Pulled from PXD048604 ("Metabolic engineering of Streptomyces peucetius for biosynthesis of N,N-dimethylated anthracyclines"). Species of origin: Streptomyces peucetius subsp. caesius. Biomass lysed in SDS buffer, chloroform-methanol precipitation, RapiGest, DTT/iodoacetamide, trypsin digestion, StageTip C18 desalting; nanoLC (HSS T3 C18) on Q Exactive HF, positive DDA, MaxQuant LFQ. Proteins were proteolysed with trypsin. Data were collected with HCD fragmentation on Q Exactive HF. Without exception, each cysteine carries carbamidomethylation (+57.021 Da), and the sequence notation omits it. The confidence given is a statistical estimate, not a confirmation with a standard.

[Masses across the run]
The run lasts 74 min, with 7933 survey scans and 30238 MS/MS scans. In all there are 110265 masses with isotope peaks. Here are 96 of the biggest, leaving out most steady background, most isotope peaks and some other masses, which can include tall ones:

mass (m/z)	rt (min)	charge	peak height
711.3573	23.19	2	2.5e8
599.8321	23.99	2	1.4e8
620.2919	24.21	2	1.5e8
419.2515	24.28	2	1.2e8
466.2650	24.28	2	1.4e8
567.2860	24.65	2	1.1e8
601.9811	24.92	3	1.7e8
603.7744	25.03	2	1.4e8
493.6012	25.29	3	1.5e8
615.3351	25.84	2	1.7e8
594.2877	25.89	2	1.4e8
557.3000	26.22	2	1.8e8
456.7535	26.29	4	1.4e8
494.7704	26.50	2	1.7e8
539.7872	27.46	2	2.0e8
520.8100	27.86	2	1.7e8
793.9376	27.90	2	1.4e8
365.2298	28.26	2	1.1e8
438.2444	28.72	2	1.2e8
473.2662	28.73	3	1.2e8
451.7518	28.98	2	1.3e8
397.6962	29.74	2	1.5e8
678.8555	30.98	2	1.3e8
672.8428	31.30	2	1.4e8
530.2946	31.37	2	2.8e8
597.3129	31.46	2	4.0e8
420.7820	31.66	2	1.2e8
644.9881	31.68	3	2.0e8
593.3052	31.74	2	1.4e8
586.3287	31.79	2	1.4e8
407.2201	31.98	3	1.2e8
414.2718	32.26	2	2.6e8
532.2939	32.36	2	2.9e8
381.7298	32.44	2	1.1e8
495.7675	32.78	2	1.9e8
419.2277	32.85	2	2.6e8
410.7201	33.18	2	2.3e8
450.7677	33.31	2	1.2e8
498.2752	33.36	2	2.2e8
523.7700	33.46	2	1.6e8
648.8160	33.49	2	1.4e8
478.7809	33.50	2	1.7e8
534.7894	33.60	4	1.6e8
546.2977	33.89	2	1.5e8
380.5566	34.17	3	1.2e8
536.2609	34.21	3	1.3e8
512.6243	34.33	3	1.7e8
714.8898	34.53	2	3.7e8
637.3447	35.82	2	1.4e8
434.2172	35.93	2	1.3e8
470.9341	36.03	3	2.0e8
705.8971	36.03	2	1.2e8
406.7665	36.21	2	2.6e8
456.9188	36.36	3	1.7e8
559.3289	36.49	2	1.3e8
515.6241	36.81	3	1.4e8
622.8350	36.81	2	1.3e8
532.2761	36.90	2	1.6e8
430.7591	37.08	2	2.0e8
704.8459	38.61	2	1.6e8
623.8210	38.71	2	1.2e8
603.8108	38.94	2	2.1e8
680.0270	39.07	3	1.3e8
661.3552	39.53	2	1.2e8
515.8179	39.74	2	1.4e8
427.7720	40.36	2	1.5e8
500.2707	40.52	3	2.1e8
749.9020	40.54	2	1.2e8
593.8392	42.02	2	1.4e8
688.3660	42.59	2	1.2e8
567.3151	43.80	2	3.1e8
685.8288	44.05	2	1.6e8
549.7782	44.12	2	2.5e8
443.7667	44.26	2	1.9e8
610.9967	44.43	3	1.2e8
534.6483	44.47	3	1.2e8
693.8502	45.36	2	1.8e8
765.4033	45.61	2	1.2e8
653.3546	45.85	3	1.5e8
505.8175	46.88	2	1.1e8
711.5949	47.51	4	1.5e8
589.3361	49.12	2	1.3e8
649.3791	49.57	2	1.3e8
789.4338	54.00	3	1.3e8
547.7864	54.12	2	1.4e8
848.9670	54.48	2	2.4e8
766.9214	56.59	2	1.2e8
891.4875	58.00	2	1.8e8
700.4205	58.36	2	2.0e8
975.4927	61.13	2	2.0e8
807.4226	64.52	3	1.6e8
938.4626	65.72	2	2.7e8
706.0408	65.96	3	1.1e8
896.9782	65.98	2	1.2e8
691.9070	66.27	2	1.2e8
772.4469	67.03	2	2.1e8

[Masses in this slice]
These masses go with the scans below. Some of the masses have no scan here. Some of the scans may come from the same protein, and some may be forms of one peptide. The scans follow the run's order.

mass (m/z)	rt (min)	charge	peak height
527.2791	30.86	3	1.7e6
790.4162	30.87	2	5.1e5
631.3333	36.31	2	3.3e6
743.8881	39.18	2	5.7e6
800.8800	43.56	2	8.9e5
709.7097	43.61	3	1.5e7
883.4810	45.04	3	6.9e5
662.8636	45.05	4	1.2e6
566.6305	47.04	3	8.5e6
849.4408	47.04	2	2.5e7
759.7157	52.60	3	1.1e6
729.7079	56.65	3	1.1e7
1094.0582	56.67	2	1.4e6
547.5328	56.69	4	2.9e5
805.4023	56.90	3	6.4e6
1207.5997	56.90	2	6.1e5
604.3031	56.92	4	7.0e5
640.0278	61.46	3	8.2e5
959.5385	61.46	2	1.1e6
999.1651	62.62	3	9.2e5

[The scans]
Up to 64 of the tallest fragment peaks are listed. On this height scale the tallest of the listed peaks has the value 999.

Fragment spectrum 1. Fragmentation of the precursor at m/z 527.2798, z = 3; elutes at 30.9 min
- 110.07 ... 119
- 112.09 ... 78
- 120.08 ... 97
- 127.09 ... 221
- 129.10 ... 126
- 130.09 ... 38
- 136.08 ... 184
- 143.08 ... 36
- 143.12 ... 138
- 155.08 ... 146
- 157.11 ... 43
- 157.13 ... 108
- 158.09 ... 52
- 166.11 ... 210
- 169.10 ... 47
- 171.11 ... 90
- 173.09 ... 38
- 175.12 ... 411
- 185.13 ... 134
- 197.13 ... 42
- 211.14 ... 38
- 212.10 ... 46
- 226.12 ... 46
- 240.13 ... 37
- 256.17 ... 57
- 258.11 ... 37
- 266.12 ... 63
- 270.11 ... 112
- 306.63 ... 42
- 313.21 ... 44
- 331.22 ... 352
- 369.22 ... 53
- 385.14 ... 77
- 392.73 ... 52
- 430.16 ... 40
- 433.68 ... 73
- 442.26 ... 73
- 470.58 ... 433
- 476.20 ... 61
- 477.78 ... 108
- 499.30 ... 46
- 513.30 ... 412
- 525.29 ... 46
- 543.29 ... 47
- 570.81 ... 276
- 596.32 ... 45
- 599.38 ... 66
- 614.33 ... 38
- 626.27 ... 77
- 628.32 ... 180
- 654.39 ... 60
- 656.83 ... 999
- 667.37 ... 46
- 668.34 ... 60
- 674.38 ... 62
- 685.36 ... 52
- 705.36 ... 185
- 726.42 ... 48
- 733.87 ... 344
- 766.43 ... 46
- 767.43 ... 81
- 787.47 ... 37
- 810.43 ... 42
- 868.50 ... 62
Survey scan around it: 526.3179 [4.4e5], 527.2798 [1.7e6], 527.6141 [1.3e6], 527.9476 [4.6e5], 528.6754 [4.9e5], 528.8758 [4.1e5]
Top candidate: LGPGDDAAVVAAPDRR (0.99)
Ions assigned: 175.12: y1 +R, 331.22: y2 +R, 166.11: y2++, 543.29: y4 +PD, 392.73: y7++ +VAA, 442.26: y8++ +V, 477.78: y9++ +A, 513.30: y10++ +A, 570.81: y11++ +D, 628.32: y12++ +D, 656.83: y13++ +G, 705.36: y14++ +P, 470.58: y14+++, 733.87: y15++ +G, 171.11: b2 +LG, 157.11: y1-H2O, 158.09: y1-NH3, 313.21: y2-H2O, 525.29: y4-H2O, 667.37: y6-H2O, 668.34: y6-NH3, 766.43: y7-H2O, 143.12: a2, 127.09: internal-GP-CO, 143.08: internal-AA, 155.08: internal-GP, 169.10: internal-AP, 212.10: internal-GPG, 240.13: internal-AAP, 258.11: internal-DAA, 270.11: internal-PGD, 385.14: internal-PGDD, 112.09: Imm-R-NH3

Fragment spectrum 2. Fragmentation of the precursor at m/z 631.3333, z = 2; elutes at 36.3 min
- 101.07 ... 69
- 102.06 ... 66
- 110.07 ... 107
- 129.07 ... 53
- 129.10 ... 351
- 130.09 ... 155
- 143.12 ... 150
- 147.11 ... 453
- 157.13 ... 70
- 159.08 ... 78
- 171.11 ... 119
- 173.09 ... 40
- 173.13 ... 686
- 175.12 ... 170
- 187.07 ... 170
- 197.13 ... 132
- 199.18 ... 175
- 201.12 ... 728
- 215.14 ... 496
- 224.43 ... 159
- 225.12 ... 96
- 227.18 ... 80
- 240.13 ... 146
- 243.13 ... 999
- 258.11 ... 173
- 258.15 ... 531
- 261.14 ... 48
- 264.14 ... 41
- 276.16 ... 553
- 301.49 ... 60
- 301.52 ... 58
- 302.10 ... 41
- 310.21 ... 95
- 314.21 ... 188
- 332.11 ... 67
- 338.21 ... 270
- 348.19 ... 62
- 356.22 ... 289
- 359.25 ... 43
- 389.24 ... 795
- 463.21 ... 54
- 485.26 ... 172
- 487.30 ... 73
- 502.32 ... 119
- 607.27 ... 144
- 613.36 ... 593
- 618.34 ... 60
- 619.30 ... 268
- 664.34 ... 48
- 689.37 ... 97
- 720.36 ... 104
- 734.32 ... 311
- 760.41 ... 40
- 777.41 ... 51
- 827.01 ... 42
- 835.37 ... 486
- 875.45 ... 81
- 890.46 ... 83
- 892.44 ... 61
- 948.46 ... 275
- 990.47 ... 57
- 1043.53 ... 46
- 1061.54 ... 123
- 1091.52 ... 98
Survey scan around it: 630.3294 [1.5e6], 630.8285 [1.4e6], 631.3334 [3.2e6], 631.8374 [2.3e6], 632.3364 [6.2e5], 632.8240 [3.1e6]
Top candidate: TVILTN[Deamidated]GCGGLR (0.99)
Ions assigned: 175.12: y1 +R, 619.30: y6, 734.32: y7 +N[Deamidated], 835.37: y8 +T, 948.46: y9 +L, 1061.54: y10 +I, 201.12: b2 +TV, 314.21: b3 +I, 1043.53: y10-H2O, 173.13: a2

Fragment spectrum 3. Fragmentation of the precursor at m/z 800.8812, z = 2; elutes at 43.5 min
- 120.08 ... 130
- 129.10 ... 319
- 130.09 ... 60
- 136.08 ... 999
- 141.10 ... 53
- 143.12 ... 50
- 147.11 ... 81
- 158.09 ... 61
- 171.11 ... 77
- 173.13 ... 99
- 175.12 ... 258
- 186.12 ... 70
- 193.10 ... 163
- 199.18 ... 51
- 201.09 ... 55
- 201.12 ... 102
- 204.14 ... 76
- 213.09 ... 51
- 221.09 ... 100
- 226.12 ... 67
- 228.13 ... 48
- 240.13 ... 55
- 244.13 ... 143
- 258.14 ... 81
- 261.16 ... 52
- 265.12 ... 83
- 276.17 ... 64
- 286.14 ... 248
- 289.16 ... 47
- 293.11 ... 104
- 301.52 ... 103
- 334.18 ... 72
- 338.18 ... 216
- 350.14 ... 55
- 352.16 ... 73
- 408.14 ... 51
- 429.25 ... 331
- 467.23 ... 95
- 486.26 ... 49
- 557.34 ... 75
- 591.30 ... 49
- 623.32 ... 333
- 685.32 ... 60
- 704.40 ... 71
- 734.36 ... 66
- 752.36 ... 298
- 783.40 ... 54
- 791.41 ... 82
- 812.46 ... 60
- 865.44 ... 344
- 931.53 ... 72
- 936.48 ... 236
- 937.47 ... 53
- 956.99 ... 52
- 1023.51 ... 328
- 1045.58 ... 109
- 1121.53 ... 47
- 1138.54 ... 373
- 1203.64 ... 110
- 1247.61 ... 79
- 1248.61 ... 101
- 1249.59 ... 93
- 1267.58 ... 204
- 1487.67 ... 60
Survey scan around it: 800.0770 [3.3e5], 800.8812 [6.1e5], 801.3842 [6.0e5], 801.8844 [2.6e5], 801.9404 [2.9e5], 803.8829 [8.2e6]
Top candidate: LGYEDSALEGVEYR (0.99)
Ions assigned: 175.12: y1 +R, 338.18: y2 +Y, 467.23: y3 +E, 623.32: y5 +GV, 752.36: y6 +E, 865.44: y7 +L, 936.48: y8 +A, 1023.51: y9 +S, 1138.54: y10 +D, 1267.58: y11 +E, 1487.67: y13 +GY, 171.11: b2 +LG, 334.18: b3 +Y, 158.09: y1-NH3, 143.12: a2, 193.10: internal-GY-CO, 221.09: internal-GY, 265.12: internal-YE-CO, 293.11: internal-YE, 350.14: internal-GYE, 408.14: internal-YED, 136.08: Imm-Y
Another precursor seems to contribute: GDLLSANGGIFKPQGK, 2+, precursor 801.44. Ions: 147.11: y1, 204.14: y2, 286.14: b3, 429.25: y4, 486.26: b5, 557.34: y5, 1045.58: y10

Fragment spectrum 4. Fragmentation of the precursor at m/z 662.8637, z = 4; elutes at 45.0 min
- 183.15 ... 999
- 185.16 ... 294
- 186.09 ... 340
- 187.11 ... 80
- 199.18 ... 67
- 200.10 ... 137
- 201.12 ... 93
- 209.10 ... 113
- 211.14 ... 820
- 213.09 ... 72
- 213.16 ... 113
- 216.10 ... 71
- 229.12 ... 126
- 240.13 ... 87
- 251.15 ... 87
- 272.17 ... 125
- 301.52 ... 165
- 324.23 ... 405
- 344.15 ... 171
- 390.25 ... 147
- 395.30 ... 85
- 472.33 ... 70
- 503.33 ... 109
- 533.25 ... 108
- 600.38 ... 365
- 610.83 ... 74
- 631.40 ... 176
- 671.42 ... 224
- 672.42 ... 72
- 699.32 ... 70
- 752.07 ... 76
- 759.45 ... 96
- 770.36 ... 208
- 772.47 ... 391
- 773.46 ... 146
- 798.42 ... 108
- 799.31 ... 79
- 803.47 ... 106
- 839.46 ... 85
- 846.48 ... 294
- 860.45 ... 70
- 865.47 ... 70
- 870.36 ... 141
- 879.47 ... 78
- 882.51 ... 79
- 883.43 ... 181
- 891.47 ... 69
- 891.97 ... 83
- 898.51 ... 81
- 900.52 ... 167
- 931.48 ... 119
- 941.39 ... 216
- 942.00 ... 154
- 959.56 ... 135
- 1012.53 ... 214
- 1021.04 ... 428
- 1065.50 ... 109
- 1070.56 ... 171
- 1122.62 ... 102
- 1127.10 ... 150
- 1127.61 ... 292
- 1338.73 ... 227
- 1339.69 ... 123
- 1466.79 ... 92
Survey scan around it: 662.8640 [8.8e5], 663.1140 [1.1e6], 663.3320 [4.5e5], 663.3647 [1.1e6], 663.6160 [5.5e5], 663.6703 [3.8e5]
Top candidate: GQPILVGTTSVEKSEYLSQQLSKR (0.99)
Ions assigned: 390.25: y3 +SKR, 503.33: y4 +L, 631.40: y5 +Q, 759.45: y6 +Q, 846.48: y7 +S, 959.56: y8 +L, 1122.62: y9 +Y, 1466.79: y12 +KSE, 798.42: y13++ +E, 891.47: y15++ +SV, 942.00: y16++ +T, 1021.04: y18++ +GT, 1070.56: y19++ +V, 1127.10: y20++ +L, 186.09: b2 +GQ, 1012.53: y18-NH3++, 324.23: internal-PIL, 891.97: y15++ isotope, 1127.61: y20++ isotope

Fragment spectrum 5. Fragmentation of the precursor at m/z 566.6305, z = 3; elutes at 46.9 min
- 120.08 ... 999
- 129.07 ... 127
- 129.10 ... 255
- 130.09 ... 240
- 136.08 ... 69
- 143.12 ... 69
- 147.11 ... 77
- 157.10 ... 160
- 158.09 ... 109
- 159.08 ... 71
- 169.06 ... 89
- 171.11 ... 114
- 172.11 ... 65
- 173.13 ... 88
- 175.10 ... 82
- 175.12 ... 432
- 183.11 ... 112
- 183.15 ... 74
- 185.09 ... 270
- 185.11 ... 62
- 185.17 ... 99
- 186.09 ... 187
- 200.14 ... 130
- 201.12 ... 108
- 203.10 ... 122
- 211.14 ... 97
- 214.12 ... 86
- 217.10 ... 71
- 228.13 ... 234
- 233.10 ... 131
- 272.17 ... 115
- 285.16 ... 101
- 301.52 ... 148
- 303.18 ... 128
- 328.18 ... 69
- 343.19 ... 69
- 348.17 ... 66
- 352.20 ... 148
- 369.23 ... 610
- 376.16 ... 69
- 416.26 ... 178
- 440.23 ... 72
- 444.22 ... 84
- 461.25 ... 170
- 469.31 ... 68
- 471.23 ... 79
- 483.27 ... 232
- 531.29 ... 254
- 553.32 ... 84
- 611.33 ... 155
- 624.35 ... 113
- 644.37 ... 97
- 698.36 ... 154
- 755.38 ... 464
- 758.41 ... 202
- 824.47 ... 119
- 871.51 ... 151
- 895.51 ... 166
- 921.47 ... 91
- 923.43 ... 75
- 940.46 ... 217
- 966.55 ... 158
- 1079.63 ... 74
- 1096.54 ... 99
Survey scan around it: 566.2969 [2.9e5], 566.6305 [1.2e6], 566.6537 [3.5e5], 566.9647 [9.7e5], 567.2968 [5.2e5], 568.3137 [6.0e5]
Top candidate: GGFGGILGVGQGSQNPPR (0.99)
Ions assigned: 175.12: y1 +R, 272.17: y2 +P, 369.23: y3 +P, 185.11: y3++, 483.27: y4 +N, 611.33: y5 +Q, 698.36: y6 +S, 755.38: y7 +G, 940.46: y9 +GQ, 1096.54: y11 +GV, 376.16: b5, 758.41: b9, 158.09: y1-NH3, 352.20: y3-NH3, 923.43: y9-NH3, 471.23: b6-H2O, 348.17: a5, 129.10: internal-GV-CO, 143.12: internal-GI-CO, 157.10: internal-GV, 171.11: internal-GI, 186.09: internal-GQ, 214.12: internal-GVG, 228.13: internal-GGI, 285.16: internal-VGQ, 120.08: Imm-F

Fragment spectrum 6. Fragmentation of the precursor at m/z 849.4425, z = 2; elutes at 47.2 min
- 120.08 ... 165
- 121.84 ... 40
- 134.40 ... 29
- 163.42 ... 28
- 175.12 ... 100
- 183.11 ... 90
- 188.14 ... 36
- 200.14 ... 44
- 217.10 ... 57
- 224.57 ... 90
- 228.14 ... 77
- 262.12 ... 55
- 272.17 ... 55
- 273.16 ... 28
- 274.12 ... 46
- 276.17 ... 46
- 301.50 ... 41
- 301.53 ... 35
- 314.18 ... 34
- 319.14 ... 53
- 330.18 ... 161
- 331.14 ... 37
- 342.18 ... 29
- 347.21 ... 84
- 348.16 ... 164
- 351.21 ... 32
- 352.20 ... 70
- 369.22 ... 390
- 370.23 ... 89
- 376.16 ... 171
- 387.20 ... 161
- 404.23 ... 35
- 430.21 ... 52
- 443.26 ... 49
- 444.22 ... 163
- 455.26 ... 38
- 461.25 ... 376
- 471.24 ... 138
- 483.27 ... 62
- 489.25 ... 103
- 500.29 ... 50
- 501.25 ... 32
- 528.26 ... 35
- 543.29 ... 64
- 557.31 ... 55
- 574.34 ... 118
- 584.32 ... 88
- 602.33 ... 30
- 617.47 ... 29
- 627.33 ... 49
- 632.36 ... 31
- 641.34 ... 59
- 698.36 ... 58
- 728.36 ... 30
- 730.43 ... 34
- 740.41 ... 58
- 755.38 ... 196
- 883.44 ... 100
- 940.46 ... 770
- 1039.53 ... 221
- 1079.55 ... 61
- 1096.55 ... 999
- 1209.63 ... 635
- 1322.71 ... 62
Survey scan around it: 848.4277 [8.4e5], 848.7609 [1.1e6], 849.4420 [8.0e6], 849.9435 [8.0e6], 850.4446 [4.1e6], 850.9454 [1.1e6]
Same neutral mass as scan 5, at another charge and at about the same time. Recurring here: that scan's y1, y2, y3, y4, y6, y7, y9 and y11.
Top candidate: GGFGGILGVGQGSQNPPR (0.99)
Ions assigned: 175.12: y1 +R, 272.17: y2 +P, 369.22: y3 +P, 483.27: y4 +N, 698.36: y6 +SQ, 755.38: y7 +G, 883.44: y8 +Q, 940.46: y9 +G, 1039.53: y10 +V, 1096.55: y11 +G, 1209.63: y12 +L, 1322.71: y13 +I, 262.12: b3 +GGF, 319.14: b4 +G, 376.16: b5 +G, 489.25: b6 +I, 602.33: b7 +L, 351.21: y3-H2O, 352.20: y3-NH3, 471.24: b6-H2O, 584.32: b7-H2O, 641.34: b8-H2O, 740.41: b9-H2O, 348.16: a5, 461.25: a6, 574.34: a7, 228.14: internal-GGI, 342.18: internal-GVGQ, 120.08: Imm-F

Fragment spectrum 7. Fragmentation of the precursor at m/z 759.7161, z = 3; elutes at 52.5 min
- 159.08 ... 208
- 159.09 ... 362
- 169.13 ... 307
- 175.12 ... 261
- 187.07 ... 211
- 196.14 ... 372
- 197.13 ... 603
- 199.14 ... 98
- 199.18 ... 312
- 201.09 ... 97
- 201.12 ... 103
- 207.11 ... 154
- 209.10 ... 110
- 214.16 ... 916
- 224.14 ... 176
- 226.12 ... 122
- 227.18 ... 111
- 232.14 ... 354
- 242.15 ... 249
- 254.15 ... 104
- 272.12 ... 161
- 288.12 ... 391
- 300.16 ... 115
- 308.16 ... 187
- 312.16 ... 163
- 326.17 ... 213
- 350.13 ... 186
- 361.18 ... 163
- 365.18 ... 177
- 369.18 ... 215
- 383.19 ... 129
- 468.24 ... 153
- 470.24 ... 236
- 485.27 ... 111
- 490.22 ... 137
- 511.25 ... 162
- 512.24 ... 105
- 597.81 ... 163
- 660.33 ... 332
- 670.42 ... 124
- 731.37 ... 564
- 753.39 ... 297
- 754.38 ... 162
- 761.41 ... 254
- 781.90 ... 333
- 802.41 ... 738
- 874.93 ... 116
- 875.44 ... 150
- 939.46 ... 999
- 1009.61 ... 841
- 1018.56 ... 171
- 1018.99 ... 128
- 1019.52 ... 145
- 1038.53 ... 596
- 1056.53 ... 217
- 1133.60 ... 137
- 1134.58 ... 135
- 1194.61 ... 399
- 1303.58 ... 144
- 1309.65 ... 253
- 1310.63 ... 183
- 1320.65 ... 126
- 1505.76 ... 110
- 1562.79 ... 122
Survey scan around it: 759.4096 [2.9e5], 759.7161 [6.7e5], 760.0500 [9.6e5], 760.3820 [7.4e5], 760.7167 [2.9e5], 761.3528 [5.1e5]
Top candidate: QITGEWGPVN[Deamidated]GVVHAAGIEEGR (0.99)
Ions assigned: 175.12: y1 +R, 232.14: y2 +G, 361.18: y3 +E, 490.22: y4 +E, 660.33: y6 +GI, 731.37: y7 +A, 802.41: y8 +A, 939.46: y9 +H, 470.24: y9++, 1038.53: y10 +V, 1194.61: y12 +GV, 597.81: y12++, 1309.65: y13 +N[Deamidated], 1505.76: y15 +PV, 753.39: y15++, 1562.79: y16 +G, 781.90: y16++, 874.93: y17++ +W, 242.15: b2 +QI, 224.14: b2-H2O, 326.17: b3-NH3, 383.19: b4-NH3, 511.25: b5-H2O, 1320.65: b13-H2O, 214.16: a2, 159.08: internal-TG, 169.13: internal-PV-CO, 187.07: internal-GE, 197.13: internal-PV, 199.14: internal-VV, 209.10: internal-HA, 254.15: internal-GPV, 272.12: internal-VN[Deamidated]G, 288.12: internal-TGE, 300.16: internal-GIE, 312.16: internal-PVN[Deamidated], 369.18: internal-GPVN[Deamidated], 468.24: internal-PVN[Deamidated]GV, 159.09: Imm-W, 875.44: y17++ isotope

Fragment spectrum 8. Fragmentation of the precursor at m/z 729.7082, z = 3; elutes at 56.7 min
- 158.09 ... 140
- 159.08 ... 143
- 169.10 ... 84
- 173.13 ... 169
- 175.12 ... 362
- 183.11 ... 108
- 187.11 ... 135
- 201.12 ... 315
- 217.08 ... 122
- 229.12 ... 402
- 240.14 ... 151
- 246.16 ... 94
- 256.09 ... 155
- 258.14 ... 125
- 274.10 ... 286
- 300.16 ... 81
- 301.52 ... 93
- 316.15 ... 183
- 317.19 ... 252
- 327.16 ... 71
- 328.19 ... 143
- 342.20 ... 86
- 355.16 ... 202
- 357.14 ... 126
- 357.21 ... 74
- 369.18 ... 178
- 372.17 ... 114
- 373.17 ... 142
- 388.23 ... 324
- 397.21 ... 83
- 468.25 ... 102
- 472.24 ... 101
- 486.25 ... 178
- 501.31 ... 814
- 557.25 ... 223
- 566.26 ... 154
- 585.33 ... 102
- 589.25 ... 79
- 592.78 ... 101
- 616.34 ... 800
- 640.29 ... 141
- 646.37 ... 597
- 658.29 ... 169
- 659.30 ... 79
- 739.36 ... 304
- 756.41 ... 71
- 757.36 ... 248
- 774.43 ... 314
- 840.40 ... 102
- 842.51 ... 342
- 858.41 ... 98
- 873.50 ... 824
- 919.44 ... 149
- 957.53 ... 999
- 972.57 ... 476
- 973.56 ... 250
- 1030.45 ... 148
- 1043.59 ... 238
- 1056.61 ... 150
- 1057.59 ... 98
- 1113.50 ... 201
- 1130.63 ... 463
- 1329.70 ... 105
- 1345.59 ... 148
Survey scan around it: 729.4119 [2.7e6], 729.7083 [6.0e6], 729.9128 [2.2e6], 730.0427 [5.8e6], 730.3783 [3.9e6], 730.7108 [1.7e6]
Top candidate: YAHGGATVTGDTVDLLDLAAAR (0.99)
Ions assigned: 175.12: y1 +R, 246.16: y2 +A, 317.19: y3 +A, 388.23: y4 +A, 501.31: y5 +L, 616.34: y6 +D, 842.51: y8 +LL, 957.53: y9 +D, 1056.61: y10 +V, 1329.70: y13 +GDT, 372.17: b3 +YAH, 557.25: b6 +GGA, 658.29: b7 +T, 757.36: b8 +V, 858.41: b9 +T, 1030.45: b11 +GD, 566.26: b12++ +T, 1345.59: b14 +VD, 158.09: y1-NH3, 300.16: y6-NH3++, 756.41: y15-H2O++, 640.29: b7-H2O, 739.36: b8-H2O, 840.40: b9-H2O, 1113.50: b12-H2O, 159.08: internal-TG, 173.13: internal-TV-CO, 183.11: internal-TV-H2O, 201.12: internal-TV, 217.08: internal-DT, 240.14: internal-VTG-H2O, 256.09: internal-TGD-H2O, 258.14: internal-VTG, 274.10: internal-TGD, 316.15: internal-DTV, 342.20: internal-DLL, 373.17: internal-VTGD
Another precursor seems to contribute: LDVSAVVQPNFLR, 2+, precursor 729.41. Ions: 229.12: b2, 328.19: b3, 486.25: b5, 585.33: b6, 646.37: y5, 774.43: y6, 873.50: y7, 972.57: y8, 1130.63: y10

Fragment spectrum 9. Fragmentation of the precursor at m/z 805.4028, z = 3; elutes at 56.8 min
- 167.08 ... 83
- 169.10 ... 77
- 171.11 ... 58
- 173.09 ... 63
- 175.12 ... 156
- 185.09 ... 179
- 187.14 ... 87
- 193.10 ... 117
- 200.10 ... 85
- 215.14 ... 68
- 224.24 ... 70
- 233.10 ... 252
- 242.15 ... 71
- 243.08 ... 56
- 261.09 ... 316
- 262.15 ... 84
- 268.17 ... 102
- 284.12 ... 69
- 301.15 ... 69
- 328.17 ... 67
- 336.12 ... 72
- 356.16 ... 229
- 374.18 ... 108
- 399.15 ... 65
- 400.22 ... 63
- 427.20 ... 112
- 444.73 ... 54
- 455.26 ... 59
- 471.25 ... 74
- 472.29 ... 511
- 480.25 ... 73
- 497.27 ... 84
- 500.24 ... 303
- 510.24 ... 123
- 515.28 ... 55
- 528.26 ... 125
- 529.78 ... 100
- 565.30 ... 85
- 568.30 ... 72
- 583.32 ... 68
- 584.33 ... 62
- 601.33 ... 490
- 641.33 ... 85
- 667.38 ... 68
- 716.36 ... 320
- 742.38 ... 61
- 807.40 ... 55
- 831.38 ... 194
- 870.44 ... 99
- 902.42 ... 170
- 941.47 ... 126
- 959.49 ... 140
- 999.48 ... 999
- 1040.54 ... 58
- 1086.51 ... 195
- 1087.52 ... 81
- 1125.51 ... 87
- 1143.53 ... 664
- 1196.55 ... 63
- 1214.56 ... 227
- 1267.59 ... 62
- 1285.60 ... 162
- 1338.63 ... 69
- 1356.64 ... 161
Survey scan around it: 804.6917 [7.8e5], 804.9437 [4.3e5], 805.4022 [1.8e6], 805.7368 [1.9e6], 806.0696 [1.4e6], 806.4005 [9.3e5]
Top candidate: EMLATLTGAAVAAAGSPADDEPISR (0.99)
Ions assigned: 175.12: y1 +R, 262.15: y2 +S, 472.29: y4 +PI, 601.33: y5 +E, 716.36: y6 +D, 831.38: y7 +D, 902.42: y8 +A, 999.48: y9 +P, 500.24: y9++, 1086.51: y10 +S, 1143.53: y11 +G, 1214.56: y12 +A, 1285.60: y13 +A, 1356.64: y14 +A, 261.09: b2 +EM, 374.18: b3 +L, 959.49: b10, 455.26: y4-NH3, 583.32: y5-H2O, 1125.51: y11-H2O, 1196.55: y12-H2O, 1267.59: y13-H2O, 1338.63: y14-H2O, 243.08: b2-H2O, 356.16: b3-H2O, 427.20: b4-H2O, 641.33: b6-H2O, 742.38: b7-H2O, 870.44: b9-H2O, 941.47: b10-H2O, 1040.54: b11-H2O, 233.10: a2, 167.08: internal-SP-H2O, 169.10: internal-PA, 171.11: internal-AV, 173.09: internal-AT, 185.09: internal-SP, 187.14: internal-TL-CO, 200.10: internal-GAA, 215.14: internal-TL, 242.15: internal-AAV, 284.12: internal-PAD, 301.15: internal-TGAA, 399.15: internal-PADD

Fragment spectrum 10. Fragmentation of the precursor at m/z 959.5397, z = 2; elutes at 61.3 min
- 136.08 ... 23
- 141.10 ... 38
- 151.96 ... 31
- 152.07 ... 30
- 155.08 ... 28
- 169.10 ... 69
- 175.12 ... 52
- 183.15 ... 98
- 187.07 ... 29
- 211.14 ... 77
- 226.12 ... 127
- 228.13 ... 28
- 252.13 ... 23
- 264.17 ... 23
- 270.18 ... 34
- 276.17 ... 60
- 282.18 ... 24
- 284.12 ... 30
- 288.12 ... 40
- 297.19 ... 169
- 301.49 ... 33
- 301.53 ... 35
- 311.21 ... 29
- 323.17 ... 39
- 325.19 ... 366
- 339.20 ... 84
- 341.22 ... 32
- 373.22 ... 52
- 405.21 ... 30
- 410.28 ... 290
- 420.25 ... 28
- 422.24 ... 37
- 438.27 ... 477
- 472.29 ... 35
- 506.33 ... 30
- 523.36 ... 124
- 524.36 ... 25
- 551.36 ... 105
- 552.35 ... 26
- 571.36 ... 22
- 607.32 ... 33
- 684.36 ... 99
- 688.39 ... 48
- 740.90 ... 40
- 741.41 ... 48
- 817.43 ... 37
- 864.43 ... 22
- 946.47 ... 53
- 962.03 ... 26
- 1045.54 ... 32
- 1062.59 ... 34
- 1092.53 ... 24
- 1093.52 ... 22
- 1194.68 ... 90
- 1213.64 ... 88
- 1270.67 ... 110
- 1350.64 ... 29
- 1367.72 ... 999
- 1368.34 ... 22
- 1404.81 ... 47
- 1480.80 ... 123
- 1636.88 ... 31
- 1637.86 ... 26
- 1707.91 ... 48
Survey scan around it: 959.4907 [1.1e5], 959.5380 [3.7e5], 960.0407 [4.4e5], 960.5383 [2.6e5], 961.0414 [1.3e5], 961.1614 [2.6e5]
Top candidate: IPAGVLPGPAVEEALVETR (0.99)
Ions assigned: 175.12: y1 +R, 276.17: y2 +T, 405.21: y3 +E, 688.39: y6 +ALV, 817.43: y7 +E, 946.47: y8 +E, 1045.54: y9 +V, 1213.64: y11 +PA, 607.32: y11++, 1270.67: y12 +G, 1367.72: y13 +P, 684.36: y13++, 1480.80: y14 +L, 740.90: y14++, 1636.88: y16 +GV, 1707.91: y17 +A, 211.14: b2 +IP, 282.18: b3 +A, 339.20: b4 +G, 438.27: b5 +V, 551.36: b6 +L, 264.17: b3-H2O, 420.25: b5-H2O, 183.15: a2, 311.21: a4, 410.28: a5, 523.36: a6, 141.10: internal-PA-CO, 155.08: internal-PG, 169.10: internal-PA, 226.12: internal-PAG, 228.13: internal-AGV, 252.13: internal-PGP, 270.18: internal-GVL, 323.17: internal-PGPA, 325.19: internal-PAGV, 341.22: internal-AGVL, 422.24: internal-PGPAV, 741.41: y14++ isotope

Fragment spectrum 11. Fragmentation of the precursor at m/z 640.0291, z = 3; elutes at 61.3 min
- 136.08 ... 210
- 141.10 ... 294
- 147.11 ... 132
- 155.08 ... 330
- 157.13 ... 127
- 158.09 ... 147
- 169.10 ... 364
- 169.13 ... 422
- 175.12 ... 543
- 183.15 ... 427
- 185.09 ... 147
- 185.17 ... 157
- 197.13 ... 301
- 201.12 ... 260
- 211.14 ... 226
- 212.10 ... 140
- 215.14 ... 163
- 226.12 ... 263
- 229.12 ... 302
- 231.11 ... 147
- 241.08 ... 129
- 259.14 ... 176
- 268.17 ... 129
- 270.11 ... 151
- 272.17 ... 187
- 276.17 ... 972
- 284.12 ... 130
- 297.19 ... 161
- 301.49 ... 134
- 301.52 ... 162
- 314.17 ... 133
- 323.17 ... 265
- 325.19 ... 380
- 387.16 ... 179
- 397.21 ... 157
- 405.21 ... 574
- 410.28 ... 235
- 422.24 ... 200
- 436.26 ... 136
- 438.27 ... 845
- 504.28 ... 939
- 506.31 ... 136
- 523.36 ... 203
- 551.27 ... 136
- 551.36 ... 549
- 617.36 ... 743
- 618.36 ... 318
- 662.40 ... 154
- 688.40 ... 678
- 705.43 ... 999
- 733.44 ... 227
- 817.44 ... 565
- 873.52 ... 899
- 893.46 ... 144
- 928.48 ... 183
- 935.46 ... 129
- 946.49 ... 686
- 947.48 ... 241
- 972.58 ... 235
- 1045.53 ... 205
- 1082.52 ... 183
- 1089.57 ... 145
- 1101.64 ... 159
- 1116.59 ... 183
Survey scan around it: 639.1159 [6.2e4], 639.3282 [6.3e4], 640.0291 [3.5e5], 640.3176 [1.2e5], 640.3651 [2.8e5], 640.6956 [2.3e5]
The same neutral mass as scan 10, in a different charge state and at about the same time. Recurring here: that scan's b6, y1, y2, y3, y6, y7, y8 and y9.
Top candidate: IPAGVLPGPAVEEALVETR (0.99)
Ions assigned: 175.12: y1 +R, 276.17: y2 +T, 405.21: y3 +E, 504.28: y4 +V, 617.36: y5 +L, 688.40: y6 +A, 817.44: y7 +E, 946.49: y8 +E, 1045.53: y9 +V, 1116.59: y10 +A, 211.14: b2 +IP, 438.27: b5 +AGV, 551.36: b6 +L, 705.43: b8 +PG, 873.52: b10 +PA, 972.58: b11 +V, 1101.64: b12 +E, 158.09: y1-NH3, 259.14: y2-NH3, 928.48: y8-H2O, 183.15: a2, 410.28: a5, 523.36: a6, 141.10: internal-PA-CO, 155.08: internal-PG, 169.10: internal-PA, 201.12: internal-VE-CO, 226.12: internal-PAG, 229.12: internal-VE, 268.17: internal-LPG, 314.17: internal-EAL, 323.17: internal-PGPA, 325.19: internal-PAGV, 397.21: internal-PAVE, 422.24: internal-PGPAV

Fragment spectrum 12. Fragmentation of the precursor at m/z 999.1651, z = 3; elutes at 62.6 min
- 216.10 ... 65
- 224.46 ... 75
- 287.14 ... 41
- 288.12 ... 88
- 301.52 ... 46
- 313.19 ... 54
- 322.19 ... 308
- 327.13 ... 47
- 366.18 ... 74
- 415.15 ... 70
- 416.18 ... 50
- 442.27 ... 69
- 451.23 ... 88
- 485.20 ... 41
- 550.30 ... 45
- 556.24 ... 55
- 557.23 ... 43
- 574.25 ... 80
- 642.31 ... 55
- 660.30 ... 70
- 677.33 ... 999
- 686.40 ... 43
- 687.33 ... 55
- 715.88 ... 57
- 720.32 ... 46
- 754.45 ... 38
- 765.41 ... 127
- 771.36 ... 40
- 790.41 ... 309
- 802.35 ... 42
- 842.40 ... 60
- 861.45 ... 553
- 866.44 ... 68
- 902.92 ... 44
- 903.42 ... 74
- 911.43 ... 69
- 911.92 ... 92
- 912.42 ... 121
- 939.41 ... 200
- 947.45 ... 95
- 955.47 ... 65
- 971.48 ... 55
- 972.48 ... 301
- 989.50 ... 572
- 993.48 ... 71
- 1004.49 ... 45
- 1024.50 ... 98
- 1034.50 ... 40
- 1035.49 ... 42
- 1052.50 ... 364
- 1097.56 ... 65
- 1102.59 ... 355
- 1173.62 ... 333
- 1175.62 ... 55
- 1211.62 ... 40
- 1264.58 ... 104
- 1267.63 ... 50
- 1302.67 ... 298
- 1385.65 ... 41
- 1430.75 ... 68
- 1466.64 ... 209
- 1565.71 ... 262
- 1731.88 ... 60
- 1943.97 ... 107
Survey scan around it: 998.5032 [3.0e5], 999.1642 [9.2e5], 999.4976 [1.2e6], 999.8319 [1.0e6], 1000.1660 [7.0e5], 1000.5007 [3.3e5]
Top candidate: SAESQALDHLPDSDVKEALQAIPEEFR (0.99)
Ions assigned: 322.19: y2 +FR, 451.23: y3 +E, 677.33: y5 +PE, 790.41: y6 +I, 861.45: y7 +A, 989.50: y8 +Q, 1102.59: y9 +L, 1173.62: y10 +A, 1302.67: y11 +E, 1430.75: y12 +K, 715.88: y12++, 765.41: y13++ +V, 1731.88: y15 +SD, 866.44: y15++, 1943.97: y17 +PD, 972.48: y17++, 1097.56: y19++ +HL, 1211.62: y21++ +LD, 288.12: b3 +SAE, 574.25: b6 +SQA, 687.33: b7 +L, 802.35: b8 +D, 939.41: b9 +H, 1052.50: b10 +L, 1264.58: b12 +PD, 1466.64: b14 +SD, 1565.71: b15 +V, 911.92: b17++ +KE, 947.45: b18++ +A, 660.30: y5-NH3, 971.48: y8-H2O, 485.20: b5-H2O, 556.24: b6-H2O, 557.23: b6-NH3, 1034.50: b10-H2O, 902.92: b17-H2O++, 903.42: b17-NH3++, 1024.50: a10, 993.48: precursor-NH3+++, 216.10: internal-SQ, 287.14: internal-SQA, 313.19: internal-QAL, 366.18: internal-LDH, 415.15: internal-PDSD, 442.27: internal-KEAL, 642.31: internal-PDSDVK, 912.42: b17++ isotope

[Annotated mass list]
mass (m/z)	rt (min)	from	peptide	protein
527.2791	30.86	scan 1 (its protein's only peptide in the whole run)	LGPGDDAAVVAAPDRR	thiL (rests on one peptide)
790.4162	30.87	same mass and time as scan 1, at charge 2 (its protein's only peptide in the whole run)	LGPGDDAAVVAAPDRR	thiL (rests on one peptide)
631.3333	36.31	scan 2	TVILTN[Deamidated]GCGGLR	Purine nucleoside phosphorylase (A0ABY6IAL3)
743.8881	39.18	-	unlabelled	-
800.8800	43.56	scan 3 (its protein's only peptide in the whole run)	LGYEDSALEGVEYR	RNA polymerase sigma factor SigF (A0ABY6I811) (rests on one peptide)
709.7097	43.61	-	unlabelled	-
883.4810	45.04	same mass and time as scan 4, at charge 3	GQPILVGTTSVEKSEYLSQQLSKR	-
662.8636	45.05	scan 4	GQPILVGTTSVEKSEYLSQQLSKR	-
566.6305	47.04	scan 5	GGFGGILGVGQGSQNPPR	-
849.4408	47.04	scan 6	GGFGGILGVGQGSQNPPR	-
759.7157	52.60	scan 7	QITGEWGPVN[Deamidated]GVVHAAGIEEGR	-
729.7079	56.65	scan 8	YAHGGATVTGDTVDLLDLAAAR	-
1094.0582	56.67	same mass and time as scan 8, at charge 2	YAHGGATVTGDTVDLLDLAAAR	-
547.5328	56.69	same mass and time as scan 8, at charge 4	YAHGGATVTGDTVDLLDLAAAR	-
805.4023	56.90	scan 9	EMLATLTGAAVAAAGSPADDEPISR	-
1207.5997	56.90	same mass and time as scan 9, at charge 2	EMLATLTGAAVAAAGSPADDEPISR	-
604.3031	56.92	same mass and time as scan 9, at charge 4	EMLATLTGAAVAAAGSPADDEPISR	-
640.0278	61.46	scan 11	IPAGVLPGPAVEEALVETR	-
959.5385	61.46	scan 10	IPAGVLPGPAVEEALVETR	-
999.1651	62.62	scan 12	SAESQALDHLPDSDVKEALQAIPEEFR	-